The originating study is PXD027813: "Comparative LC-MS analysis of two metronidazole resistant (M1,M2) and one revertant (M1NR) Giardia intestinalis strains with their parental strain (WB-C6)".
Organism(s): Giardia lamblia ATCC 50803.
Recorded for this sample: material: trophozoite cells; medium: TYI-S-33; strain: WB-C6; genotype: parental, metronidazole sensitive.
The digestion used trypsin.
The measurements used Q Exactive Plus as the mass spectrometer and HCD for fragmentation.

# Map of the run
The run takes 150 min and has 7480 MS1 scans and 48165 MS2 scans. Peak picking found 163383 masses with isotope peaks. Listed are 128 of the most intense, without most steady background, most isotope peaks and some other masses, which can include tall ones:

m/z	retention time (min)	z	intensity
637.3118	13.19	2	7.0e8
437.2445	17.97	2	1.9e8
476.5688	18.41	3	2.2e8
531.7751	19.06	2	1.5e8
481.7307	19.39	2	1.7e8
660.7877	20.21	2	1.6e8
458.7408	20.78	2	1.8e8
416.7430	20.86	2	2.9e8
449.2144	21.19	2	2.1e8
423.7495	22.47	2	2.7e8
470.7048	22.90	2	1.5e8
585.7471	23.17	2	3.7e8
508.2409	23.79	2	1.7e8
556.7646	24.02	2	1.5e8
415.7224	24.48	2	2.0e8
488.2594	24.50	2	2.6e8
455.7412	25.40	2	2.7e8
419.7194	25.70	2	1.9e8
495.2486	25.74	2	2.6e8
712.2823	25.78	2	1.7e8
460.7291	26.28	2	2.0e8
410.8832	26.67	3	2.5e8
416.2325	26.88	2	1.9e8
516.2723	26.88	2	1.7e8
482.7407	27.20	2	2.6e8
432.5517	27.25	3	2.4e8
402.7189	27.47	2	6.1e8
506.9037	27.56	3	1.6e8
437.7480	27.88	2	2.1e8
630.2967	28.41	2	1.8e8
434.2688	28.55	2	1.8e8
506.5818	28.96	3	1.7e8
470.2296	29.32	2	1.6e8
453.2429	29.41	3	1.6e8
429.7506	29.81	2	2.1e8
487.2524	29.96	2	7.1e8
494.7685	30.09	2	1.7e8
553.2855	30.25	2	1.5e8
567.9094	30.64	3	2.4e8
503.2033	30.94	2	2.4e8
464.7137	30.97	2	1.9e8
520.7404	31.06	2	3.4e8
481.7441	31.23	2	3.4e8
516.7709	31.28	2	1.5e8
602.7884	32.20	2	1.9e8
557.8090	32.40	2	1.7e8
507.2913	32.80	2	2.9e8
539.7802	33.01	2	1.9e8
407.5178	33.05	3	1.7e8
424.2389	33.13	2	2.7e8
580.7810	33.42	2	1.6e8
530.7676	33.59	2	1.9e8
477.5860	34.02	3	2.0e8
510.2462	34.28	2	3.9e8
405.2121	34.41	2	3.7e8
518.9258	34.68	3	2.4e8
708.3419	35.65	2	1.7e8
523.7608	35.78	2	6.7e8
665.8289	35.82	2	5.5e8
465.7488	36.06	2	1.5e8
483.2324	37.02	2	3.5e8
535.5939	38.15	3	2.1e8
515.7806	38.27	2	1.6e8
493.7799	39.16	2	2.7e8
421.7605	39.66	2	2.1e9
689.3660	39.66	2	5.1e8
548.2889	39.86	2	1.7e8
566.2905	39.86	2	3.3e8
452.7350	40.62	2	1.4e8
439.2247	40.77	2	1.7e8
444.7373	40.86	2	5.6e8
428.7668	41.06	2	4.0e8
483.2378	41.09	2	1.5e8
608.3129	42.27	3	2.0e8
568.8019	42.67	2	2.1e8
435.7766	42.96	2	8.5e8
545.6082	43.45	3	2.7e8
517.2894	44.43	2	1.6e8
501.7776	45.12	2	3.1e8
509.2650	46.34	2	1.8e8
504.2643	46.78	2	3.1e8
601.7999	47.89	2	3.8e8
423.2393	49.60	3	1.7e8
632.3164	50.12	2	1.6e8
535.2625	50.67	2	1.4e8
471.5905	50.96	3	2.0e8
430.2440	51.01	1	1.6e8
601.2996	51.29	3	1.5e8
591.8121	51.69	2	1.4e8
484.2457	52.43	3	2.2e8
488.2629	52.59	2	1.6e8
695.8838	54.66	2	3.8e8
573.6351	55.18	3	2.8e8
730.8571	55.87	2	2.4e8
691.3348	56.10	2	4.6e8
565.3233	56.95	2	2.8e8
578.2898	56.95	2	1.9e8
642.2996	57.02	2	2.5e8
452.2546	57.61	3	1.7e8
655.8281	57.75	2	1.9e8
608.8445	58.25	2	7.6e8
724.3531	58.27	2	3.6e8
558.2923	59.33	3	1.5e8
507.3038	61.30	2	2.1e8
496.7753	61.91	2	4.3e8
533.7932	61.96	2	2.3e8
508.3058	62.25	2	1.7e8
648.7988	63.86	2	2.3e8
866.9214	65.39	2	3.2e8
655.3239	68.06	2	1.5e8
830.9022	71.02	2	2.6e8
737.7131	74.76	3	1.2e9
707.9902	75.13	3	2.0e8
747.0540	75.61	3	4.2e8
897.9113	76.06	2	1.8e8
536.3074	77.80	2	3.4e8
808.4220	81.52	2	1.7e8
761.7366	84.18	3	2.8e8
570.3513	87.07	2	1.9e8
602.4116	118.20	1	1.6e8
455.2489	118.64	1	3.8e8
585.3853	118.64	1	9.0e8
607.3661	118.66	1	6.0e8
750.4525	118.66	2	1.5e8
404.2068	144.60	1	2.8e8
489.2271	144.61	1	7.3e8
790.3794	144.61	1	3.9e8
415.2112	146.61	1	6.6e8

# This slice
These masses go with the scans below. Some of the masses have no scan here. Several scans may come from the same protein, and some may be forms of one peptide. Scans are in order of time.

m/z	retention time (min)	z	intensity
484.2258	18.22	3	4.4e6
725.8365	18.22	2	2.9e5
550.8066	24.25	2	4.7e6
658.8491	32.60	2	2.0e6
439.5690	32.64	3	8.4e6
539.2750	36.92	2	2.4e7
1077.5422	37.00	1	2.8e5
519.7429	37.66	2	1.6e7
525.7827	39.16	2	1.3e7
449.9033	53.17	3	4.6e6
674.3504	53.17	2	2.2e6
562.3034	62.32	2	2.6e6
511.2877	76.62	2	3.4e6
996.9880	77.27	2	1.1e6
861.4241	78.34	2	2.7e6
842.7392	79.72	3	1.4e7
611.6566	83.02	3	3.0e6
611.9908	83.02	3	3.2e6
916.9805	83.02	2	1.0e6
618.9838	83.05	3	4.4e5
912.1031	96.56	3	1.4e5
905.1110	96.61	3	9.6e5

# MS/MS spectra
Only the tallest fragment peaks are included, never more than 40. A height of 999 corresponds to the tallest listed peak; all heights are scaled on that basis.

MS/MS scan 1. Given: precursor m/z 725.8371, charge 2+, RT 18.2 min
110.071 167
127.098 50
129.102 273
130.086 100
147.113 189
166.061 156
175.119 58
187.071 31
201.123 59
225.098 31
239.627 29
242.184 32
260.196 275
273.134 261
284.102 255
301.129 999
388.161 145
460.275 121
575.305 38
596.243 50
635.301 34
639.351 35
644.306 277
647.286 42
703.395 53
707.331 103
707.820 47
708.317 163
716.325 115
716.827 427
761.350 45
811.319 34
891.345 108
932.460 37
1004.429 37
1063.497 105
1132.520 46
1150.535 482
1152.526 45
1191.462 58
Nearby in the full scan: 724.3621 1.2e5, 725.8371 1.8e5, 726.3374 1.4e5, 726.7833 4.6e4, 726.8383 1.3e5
Ions assigned:
ion	m/z
y(1)+	147.11
y(2)+	260.20
y(4)+	460.28
y(5)+	575.31
y(6)+	703.40
y(8)+	932.46
y(9)+	1063.50
y(10)+	1150.54
y(11)++	644.31
b(2)+	301.13
b(3)+	388.16
b(10)+	1191.46
b(10)++	596.24
y(1)-H2O+	129.10
y(1)-NH3+	130.09
y(2)-H2O+	242.18
y(10)-H2O+	1132.52
y(11)-H2O++	635.30
a(2)+	273.13
precursor-H2O++	716.83
DA internal	187.07
HS internal	225.10
immonium H	110.07
Suggested sequence: YHSMNDKDAEIK
Estimated confidence: high
From: Uncharacterized protein (GL50803_0017249, A8BAF5)

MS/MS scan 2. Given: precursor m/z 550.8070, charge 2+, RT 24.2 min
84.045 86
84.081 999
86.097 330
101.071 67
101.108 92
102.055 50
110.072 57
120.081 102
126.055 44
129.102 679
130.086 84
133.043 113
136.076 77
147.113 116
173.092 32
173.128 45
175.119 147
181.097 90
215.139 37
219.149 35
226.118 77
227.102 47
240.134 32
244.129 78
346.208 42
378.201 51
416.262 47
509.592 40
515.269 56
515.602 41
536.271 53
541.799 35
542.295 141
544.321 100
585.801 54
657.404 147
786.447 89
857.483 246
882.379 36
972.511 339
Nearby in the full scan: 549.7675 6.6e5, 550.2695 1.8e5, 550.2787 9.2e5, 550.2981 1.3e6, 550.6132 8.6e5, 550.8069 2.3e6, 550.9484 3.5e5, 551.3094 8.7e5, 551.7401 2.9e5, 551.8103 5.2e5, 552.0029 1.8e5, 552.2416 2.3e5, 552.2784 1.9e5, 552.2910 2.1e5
Ions assigned:
ion	m/z
y(1)+	175.12
y(3)+	416.26
y(4)+	544.32
y(5)+	657.40
y(6)+	786.45
y(7)+	857.48
y(8)+	972.51
b(2)+	244.13
b(2)-H2O+	226.12
b(2)-NH3+	227.10
a(1)+	101.11
precursor-H2O++	541.80
precursor-NH3++	542.30
immonium E-H2O	84.05
immonium K-NH3	84.08
immonium L/I	86.10
immonium Q	101.07
immonium E	102.06
Suggested sequence: KDAELQQLR
Estimated confidence: high
From: Uncharacterized protein (GL50803_0017249, A8BAF5)

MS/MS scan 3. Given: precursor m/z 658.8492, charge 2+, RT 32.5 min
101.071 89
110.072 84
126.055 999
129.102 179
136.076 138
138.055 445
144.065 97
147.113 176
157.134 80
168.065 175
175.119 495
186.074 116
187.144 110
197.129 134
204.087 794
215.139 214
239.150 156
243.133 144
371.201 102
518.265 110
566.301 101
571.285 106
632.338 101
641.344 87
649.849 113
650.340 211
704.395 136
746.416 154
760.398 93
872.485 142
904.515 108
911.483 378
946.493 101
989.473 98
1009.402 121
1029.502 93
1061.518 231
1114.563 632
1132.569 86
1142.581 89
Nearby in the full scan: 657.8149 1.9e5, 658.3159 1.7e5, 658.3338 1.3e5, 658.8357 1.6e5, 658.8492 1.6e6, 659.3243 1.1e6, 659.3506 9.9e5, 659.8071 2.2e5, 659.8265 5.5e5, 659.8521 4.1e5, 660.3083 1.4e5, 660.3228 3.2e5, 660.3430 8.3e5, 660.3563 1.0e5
Ions assigned:
ion	m/z
y(1)+	175.12
y(7)+	746.42
y(9)+	946.49
y(10)+	1061.52
b(3)+	371.20
b(5)+	571.29
b(10)+	1029.50
b(11)+	1142.58
b(2)-NH3+	239.15
precursor-H2O++	649.85
precursor-NH3++	650.34
Suggested sequence: VRDAESVSNALR
Estimated confidence: fairly high
From: Uncharacterized protein (GL50803_0017249, A8BAF5)

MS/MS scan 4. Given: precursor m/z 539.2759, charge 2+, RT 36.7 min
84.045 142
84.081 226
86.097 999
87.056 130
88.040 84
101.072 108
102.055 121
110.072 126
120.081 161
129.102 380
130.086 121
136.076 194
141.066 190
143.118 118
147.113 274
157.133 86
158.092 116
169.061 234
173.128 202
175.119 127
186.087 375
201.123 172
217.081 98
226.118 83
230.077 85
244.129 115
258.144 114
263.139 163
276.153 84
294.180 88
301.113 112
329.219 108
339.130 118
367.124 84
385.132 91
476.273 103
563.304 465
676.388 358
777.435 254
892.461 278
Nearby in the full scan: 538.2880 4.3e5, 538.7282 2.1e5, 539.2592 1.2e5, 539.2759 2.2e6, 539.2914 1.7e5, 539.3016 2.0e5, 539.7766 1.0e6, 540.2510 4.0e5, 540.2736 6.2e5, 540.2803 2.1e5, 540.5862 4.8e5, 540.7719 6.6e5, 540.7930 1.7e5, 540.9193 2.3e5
Ions assigned:
ion	m/z
y(1)+	147.11
y(2)+	276.15
y(4)+	476.27
y(5)+	563.30
y(6)+	676.39
y(7)+	777.44
y(8)+	892.46
b(2)+	186.09
b(3)+	301.11
y(1)-H2O+	129.10
y(1)-NH3+	130.09
y(2)-H2O+	258.14
b(2)-NH3+	169.06
b(4)-NH3+	385.13
a(2)+	158.09
IS-CO internal	173.13
IS internal	201.12
DT internal	217.08
ND internal	230.08
immonium E-H2O	84.05
immonium K-NH3	84.08
immonium L/I	86.10
immonium N	87.06
immonium D	88.04
immonium E	102.06
Suggested sequence: ANDTISSLEK
Estimated confidence: high
From: Uncharacterized protein (GL50803_0017249, A8BAF5)

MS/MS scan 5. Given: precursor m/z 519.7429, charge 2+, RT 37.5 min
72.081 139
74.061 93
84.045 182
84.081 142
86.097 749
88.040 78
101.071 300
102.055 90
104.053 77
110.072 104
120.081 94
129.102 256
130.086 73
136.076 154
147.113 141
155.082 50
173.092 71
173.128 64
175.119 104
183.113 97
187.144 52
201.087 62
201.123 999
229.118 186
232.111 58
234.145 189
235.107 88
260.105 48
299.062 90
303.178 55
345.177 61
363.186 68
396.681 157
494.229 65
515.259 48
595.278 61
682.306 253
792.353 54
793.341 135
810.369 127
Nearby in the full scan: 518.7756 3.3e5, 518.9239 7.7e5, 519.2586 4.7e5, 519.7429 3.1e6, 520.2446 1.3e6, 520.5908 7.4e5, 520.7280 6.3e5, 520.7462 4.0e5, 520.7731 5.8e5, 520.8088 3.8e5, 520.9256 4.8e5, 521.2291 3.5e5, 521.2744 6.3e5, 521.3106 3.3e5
Ions assigned:
ion	m/z
y(1)+	147.11
y(2)+	234.15
y(3)+	363.19
y(4)+	494.23
y(5)+	595.28
y(6)+	682.31
y(7)+	810.37
b(2)+	229.12
y(1)-H2O+	129.10
y(1)-NH3+	130.09
y(3)-H2O+	345.18
y(7)-H2O+	792.35
y(7)-NH3+	793.34
y(7)-H2O++	396.68
a(1)+	88.04
a(2)+	201.12
immonium T	74.06
immonium E-H2O	84.05
immonium K-NH3	84.08
immonium L/I	86.10
immonium Q	101.07
immonium E	102.06
immonium M	104.05
Suggested sequence: DLQSTMESK
Estimated confidence: high
From: Uncharacterized protein (GL50803_0017249, A8BAF5)

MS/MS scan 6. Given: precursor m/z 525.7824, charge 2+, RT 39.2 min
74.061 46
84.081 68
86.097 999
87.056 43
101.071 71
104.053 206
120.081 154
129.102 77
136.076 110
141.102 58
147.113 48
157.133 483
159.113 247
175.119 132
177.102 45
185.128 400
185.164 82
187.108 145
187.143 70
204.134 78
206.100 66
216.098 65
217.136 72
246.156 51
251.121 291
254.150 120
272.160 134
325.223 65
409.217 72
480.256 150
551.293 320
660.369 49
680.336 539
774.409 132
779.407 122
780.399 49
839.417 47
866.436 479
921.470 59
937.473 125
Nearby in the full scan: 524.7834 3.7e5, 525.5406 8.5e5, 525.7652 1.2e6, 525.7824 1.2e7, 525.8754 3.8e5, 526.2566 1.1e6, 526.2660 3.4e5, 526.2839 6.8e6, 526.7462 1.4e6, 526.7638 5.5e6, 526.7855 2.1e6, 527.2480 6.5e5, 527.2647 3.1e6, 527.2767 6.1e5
Ions assigned:
ion	m/z
y(1)+	175.12
y(2)+	246.16
y(3)+	409.22
y(4)+	480.26
y(5)+	551.29
y(6)+	680.34
y(7)+	779.41
y(8)+	866.44
y(9)+	937.47
b(2)+	185.13
b(3)+	272.16
b(3)-H2O+	254.15
a(2)+	157.13
SV-CO internal	159.11
SV internal	187.11
immonium L/I	86.10
immonium Y	136.08
Suggested sequence: LASVEAAYAR
Estimated confidence: high
From: Uncharacterized protein (GL50803_0017249, A8BAF5)

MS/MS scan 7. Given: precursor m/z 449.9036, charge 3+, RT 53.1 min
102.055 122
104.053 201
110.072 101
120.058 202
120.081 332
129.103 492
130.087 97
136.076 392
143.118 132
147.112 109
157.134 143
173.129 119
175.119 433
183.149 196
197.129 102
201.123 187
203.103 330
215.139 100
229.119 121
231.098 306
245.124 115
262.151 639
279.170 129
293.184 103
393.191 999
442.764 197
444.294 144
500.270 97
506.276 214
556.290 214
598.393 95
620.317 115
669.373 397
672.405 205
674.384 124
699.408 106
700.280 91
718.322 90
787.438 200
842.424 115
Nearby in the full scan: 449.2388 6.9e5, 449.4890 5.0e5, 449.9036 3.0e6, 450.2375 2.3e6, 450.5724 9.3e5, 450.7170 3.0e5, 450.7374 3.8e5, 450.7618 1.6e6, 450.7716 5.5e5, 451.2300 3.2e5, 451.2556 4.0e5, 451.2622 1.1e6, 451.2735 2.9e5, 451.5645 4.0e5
Ions assigned:
ion	m/z
y(1)+	175.12
y(2)+	262.15
y(3)+	393.19
y(4)+	506.28
y(5)+	620.32
b(4)+	500.27
b(7)+	842.42
y(2)-NH3+	245.12
y(6)-NH3+	718.32
immonium E	102.06
immonium M	104.05
Suggested sequence: LKEEIDNLMSR
Estimated confidence: high
From: Uncharacterized protein (GL50803_0017249, A8BAF5)

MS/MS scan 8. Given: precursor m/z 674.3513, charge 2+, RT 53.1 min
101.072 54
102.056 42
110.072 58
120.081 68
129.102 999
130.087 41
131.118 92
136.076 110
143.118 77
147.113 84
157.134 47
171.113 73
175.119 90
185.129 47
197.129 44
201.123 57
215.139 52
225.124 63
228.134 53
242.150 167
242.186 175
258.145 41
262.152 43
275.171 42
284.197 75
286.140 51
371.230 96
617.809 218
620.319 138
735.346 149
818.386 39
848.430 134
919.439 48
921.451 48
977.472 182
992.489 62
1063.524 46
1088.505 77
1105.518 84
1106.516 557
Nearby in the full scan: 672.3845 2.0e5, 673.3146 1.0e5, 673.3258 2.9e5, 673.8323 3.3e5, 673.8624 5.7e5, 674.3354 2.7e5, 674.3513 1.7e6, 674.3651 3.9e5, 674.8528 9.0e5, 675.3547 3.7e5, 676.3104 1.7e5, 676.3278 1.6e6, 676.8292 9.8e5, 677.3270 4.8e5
Same neutral mass as scan 7, at another charge and at about the same time. Recurring here: scan 7's y(1)+, y(2)+ and y(5)+.
Ions assigned:
ion	m/z
y(1)+	175.12
y(2)+	262.15
y(5)+	620.32
y(6)+	735.35
y(7)+	848.43
y(8)+	977.47
y(9)+	1106.52
y(10)++	617.81
b(2)+	242.19
b(3)+	371.23
y(9)-H2O+	1088.51
NL internal	228.13
KE internal	258.15
immonium E	102.06
Suggested sequence: LKEEIDNLMSR
Estimated confidence: high
From: Uncharacterized protein (GL50803_0017249, A8BAF5)

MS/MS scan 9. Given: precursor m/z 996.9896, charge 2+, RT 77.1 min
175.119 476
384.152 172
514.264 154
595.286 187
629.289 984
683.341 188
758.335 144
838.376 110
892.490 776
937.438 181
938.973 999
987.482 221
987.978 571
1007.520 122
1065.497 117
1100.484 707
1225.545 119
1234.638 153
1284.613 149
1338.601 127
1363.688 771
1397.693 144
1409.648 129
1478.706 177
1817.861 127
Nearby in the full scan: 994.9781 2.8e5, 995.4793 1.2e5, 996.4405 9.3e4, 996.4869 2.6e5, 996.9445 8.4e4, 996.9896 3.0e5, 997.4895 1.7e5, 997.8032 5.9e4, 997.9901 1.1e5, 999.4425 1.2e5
Ions assigned:
ion	m/z
y(1)+	175.12
y(4)+	595.29
y(7)+	892.49
y(8)+	1007.52
y(10)+	1234.64
y(11)+	1363.69
y(12)+	1478.71
y(15)++	938.97
b(4)+	514.26
b(5)+	629.29
b(6)+	758.34
b(9)+	1100.48
b(11)+	1284.61
b(12)+	1397.69
b(15)+	1817.86
b(3)-NH3+	384.15
precursor-H2O++	987.48
precursor-NH3++	987.98
Suggested sequence: DREIDELNDALIYQER isolated at M+1
Estimated confidence: high
From: Uncharacterized protein (GL50803_0017249, A8BAF5)

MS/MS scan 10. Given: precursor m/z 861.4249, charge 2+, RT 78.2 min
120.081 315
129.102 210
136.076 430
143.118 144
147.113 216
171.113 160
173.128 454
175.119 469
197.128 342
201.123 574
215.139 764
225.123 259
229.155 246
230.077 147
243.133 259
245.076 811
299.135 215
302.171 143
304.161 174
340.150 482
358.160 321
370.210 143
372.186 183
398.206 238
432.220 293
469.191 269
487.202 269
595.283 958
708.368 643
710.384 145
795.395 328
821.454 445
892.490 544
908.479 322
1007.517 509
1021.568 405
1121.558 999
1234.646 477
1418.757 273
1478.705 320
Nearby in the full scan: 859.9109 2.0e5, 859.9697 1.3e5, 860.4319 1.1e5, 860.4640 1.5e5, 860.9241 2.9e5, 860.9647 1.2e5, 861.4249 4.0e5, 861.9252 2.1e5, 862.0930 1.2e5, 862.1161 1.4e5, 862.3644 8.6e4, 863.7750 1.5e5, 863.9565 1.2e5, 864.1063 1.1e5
Ions assigned:
ion	m/z
y(1)+	175.12
y(2)+	304.16
y(3)+	432.22
y(4)+	595.28
y(5)+	708.37
y(6)+	821.45
y(7)+	892.49
y(8)+	1007.52
y(9)+	1121.56
y(10)+	1234.65
y(12)+	1478.71
b(2)+	243.13
b(3)+	358.16
b(4)+	487.20
b(2)-H2O+	225.12
b(3)-H2O+	340.15
b(4)-H2O+	469.19
a(2)+	215.14
ND internal	230.08
DE internal	245.08
immonium Y	136.08
Suggested sequence: EIDELNDALIYQER isolated at M+1
Estimated confidence: high
From: Uncharacterized protein (GL50803_0017249, A8BAF5)

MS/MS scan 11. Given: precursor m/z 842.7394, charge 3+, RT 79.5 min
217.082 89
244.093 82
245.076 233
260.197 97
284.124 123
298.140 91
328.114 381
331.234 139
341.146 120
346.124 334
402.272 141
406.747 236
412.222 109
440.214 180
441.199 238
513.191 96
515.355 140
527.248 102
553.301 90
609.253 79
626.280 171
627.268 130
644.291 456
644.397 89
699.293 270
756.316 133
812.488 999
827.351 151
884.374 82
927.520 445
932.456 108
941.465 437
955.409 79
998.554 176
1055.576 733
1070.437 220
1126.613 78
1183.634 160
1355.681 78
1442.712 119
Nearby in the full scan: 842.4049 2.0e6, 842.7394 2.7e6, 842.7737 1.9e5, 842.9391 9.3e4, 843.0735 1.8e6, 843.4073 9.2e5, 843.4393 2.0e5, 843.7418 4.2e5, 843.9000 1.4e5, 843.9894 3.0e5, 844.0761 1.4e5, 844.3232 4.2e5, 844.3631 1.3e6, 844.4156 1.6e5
Ions assigned:
ion	m/z
y(2)+	260.20
y(3)+	331.23
y(4)+	402.27
y(5)+	515.36
y(6)+	644.40
y(8)+	812.49
y(8)++	406.75
y(9)+	927.52
y(10)+	998.55
y(11)+	1055.58
y(12)+	1126.61
y(13)+	1183.63
y(15)+	1355.68
y(16)+	1442.71
y(21)++	941.47
b(2)+	245.08
b(3)+	346.12
b(6)+	644.29
y(21)-H2O++	932.46
b(3)-H2O+	328.11
b(4)-H2O+	441.20
b(6)-H2O+	626.28
b(6)-NH3+	627.27
a(2)+	217.08
GEG internal	244.09
PGE internal	284.12
PAE internal	298.14
PGEG internal	341.15
PGEGV internal	440.21
PGEGVS internal	527.25
PAELAA internal	553.30
Suggested sequence: DETINAPGEGVSGDGAGADPAELAALK isolated at M+1
Estimated confidence: high
From: Uncharacterized protein (GL50803_0017249, A8BAF5)

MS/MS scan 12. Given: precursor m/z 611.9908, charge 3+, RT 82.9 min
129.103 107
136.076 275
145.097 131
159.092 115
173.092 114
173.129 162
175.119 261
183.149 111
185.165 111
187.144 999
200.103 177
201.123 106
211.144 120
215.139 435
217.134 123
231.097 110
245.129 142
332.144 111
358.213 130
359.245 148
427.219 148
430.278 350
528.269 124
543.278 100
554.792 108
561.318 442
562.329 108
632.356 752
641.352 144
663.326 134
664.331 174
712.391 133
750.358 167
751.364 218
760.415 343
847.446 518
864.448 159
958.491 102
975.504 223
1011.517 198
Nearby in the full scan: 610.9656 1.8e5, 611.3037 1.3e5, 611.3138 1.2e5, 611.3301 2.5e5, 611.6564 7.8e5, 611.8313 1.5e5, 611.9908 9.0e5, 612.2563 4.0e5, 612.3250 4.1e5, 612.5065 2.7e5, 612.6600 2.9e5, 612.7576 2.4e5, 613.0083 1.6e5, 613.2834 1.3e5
Ions assigned:
ion	m/z
y(1)+	175.12
y(4)+	430.28
y(5)+	561.32
y(6)+	632.36
y(7)+	760.42
y(8)+	847.45
y(9)+	975.50
b(2)+	215.14
y(10)-H2O++	543.28
b(4)-H2O+	427.22
b(5)-H2O+	528.27
b(6)-H2O+	641.35
b(7)-H2O+	712.39
a(2)+	187.14
AQ internal	200.10
TE internal	231.10
TET internal	332.14
Suggested sequence: TLTETLAQQSQAMAALR isolated at M+1
Estimated confidence: high
From: Uncharacterized protein (GL50803_0017249, A8BAF5)

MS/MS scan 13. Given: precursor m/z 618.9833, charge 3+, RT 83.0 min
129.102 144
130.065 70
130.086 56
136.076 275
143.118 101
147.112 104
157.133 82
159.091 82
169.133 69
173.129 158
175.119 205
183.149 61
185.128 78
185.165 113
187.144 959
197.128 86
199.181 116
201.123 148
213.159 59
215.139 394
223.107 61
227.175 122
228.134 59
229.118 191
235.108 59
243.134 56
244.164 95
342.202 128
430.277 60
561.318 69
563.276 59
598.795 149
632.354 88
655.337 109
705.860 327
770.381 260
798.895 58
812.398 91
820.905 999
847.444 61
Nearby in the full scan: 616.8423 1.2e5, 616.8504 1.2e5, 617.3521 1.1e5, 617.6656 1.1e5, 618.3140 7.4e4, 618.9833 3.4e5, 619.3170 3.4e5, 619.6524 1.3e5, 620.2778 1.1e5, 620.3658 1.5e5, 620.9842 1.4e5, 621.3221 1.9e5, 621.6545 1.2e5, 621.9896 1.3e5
Ions assigned: no ion series assigned
Suggested sequence: unknown

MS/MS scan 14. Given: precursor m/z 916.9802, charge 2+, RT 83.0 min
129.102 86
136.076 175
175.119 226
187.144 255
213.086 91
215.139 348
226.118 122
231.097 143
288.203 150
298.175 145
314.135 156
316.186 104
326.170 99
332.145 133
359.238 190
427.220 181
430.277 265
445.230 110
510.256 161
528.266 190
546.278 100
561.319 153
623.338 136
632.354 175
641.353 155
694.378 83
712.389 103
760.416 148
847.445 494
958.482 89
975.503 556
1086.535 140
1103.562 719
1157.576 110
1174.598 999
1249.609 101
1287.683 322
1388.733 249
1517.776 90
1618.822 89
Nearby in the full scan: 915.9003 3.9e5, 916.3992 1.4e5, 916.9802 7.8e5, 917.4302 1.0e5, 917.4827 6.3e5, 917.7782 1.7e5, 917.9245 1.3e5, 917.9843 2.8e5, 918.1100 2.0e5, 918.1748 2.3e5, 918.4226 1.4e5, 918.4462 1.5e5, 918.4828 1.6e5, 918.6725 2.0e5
Ions assigned:
ion	m/z
y(1)+	175.12
y(2)+	288.20
y(3)+	359.24
y(4)+	430.28
y(5)+	561.32
y(6)+	632.35
y(7)+	760.42
y(8)+	847.45
y(9)+	975.50
y(10)+	1103.56
y(11)+	1174.60
y(12)+	1287.68
y(13)+	1388.73
y(14)+	1517.78
y(15)+	1618.82
b(2)+	215.14
b(3)+	316.19
b(4)+	445.23
b(5)+	546.28
y(9)-NH3+	958.48
y(10)-NH3+	1086.54
y(11)-NH3+	1157.58
b(3)-H2O+	298.18
b(4)-H2O+	427.22
b(5)-H2O+	528.27
b(6)-H2O+	641.35
b(7)-H2O+	712.39
a(2)+	187.14
TE-H2O internal	213.09
TE internal	231.10
TET-H2O internal	314.14
TET internal	332.15
Suggested sequence: TLTETLAQQSQAMAALR
Estimated confidence: high
From: Uncharacterized protein (GL50803_0017249, A8BAF5)

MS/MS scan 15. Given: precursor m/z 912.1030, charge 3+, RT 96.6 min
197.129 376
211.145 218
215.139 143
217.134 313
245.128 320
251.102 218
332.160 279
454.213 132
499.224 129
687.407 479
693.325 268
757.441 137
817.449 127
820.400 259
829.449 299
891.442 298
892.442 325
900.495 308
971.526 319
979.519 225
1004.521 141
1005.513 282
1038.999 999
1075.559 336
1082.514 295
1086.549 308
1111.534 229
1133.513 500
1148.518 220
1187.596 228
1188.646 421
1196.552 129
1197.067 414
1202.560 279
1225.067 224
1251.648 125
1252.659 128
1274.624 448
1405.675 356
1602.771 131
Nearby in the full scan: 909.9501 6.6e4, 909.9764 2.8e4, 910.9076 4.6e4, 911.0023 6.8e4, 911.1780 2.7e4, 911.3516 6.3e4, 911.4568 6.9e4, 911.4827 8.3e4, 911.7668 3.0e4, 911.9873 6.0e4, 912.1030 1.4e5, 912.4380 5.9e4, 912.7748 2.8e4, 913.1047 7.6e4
Ions assigned: no ion series assigned
Suggested sequence: unknown

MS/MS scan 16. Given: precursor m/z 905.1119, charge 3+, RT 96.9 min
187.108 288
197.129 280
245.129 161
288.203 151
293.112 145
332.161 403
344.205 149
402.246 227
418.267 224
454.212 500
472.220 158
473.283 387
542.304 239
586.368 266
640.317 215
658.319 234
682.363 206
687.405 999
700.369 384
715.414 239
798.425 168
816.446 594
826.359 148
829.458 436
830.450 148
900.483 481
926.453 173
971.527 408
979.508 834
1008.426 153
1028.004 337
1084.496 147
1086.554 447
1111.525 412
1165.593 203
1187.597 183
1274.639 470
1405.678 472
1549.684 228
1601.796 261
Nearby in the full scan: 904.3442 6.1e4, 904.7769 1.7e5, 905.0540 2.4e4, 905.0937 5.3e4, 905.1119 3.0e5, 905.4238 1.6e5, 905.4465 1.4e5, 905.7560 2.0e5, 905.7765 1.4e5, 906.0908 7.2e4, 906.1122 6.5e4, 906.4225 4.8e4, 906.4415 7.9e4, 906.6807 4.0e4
Ions assigned:
ion	m/z
y(2)+	288.20
y(3)+	402.25
y(4)+	473.28
y(5)+	586.37
y(6)+	715.41
y(7)+	829.46
y(8)+	900.48
y(9)+	971.53
y(10)+	1086.55
y(11)+	1187.60
y(12)+	1274.64
y(13)+	1405.68
y(15)+	1601.80
y(19)++	1028.00
b(2)+	187.11
b(7)+	658.32
b(11)+	1111.53
b(7)-H2O+	640.32
PV internal	197.13
PPMQ internal	454.21
Suggested sequence: SVVGPMSPPMQPVMSTDAANEIANLR isolated at M+1
Estimated confidence: high
From: Uncharacterized protein (GL50803_0017249, A8BAF5)

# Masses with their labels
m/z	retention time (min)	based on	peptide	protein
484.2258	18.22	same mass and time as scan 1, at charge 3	YHSMNDKDAEIK	Uncharacterized protein (A8BAF5)
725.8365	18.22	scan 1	YHSMNDKDAEIK	Uncharacterized protein (A8BAF5)
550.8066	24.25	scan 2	KDAELQQLR	Uncharacterized protein (A8BAF5)
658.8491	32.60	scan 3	VRDAESVSNALR	Uncharacterized protein (A8BAF5)
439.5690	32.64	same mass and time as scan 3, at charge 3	VRDAESVSNALR	Uncharacterized protein (A8BAF5)
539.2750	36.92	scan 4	ANDTISSLEK	Uncharacterized protein (A8BAF5)
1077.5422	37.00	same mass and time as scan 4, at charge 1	ANDTISSLEK	Uncharacterized protein (A8BAF5)
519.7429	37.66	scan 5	DLQSTMESK	Uncharacterized protein (A8BAF5)
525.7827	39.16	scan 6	LASVEAAYAR	Uncharacterized protein (A8BAF5)
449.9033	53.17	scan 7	LKEEIDNLMSR	Uncharacterized protein (A8BAF5)
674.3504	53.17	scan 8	LKEEIDNLMSR	Uncharacterized protein (A8BAF5)
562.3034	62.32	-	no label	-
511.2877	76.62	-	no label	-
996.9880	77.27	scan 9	DREIDELNDALIYQER isolated at M+1	Uncharacterized protein (A8BAF5)
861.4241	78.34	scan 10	EIDELNDALIYQER isolated at M+1	Uncharacterized protein (A8BAF5)
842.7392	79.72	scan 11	DETINAPGEGVSGDGAGADPAELAALK isolated at M+1	Uncharacterized protein (A8BAF5)
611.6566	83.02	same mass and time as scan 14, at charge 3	TLTETLAQQSQAMAALR	Uncharacterized protein (A8BAF5)
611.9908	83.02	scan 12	TLTETLAQQSQAMAALR isolated at M+1	Uncharacterized protein (A8BAF5)
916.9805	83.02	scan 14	TLTETLAQQSQAMAALR	Uncharacterized protein (A8BAF5)
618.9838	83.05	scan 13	no label	-
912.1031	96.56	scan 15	no label	-
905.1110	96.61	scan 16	SVVGPMSPPMQPVMSTDAANEIANLR isolated at M+1	Uncharacterized protein (A8BAF5)

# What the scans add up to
- Scans 1, 2, 3, 4, 5, 6, 7, 8, 9, 10, 11, 12, 14 and 16: 12 peptides of Uncharacterized protein (GL50803_0017249, A8BAF5). These scans cover residues 1185-1207, 1223-1231, 1241-1279, 1286-1301, 1322-1347, 1353-1362, 1373-1381 and 1398-1424 of its 1675 residues.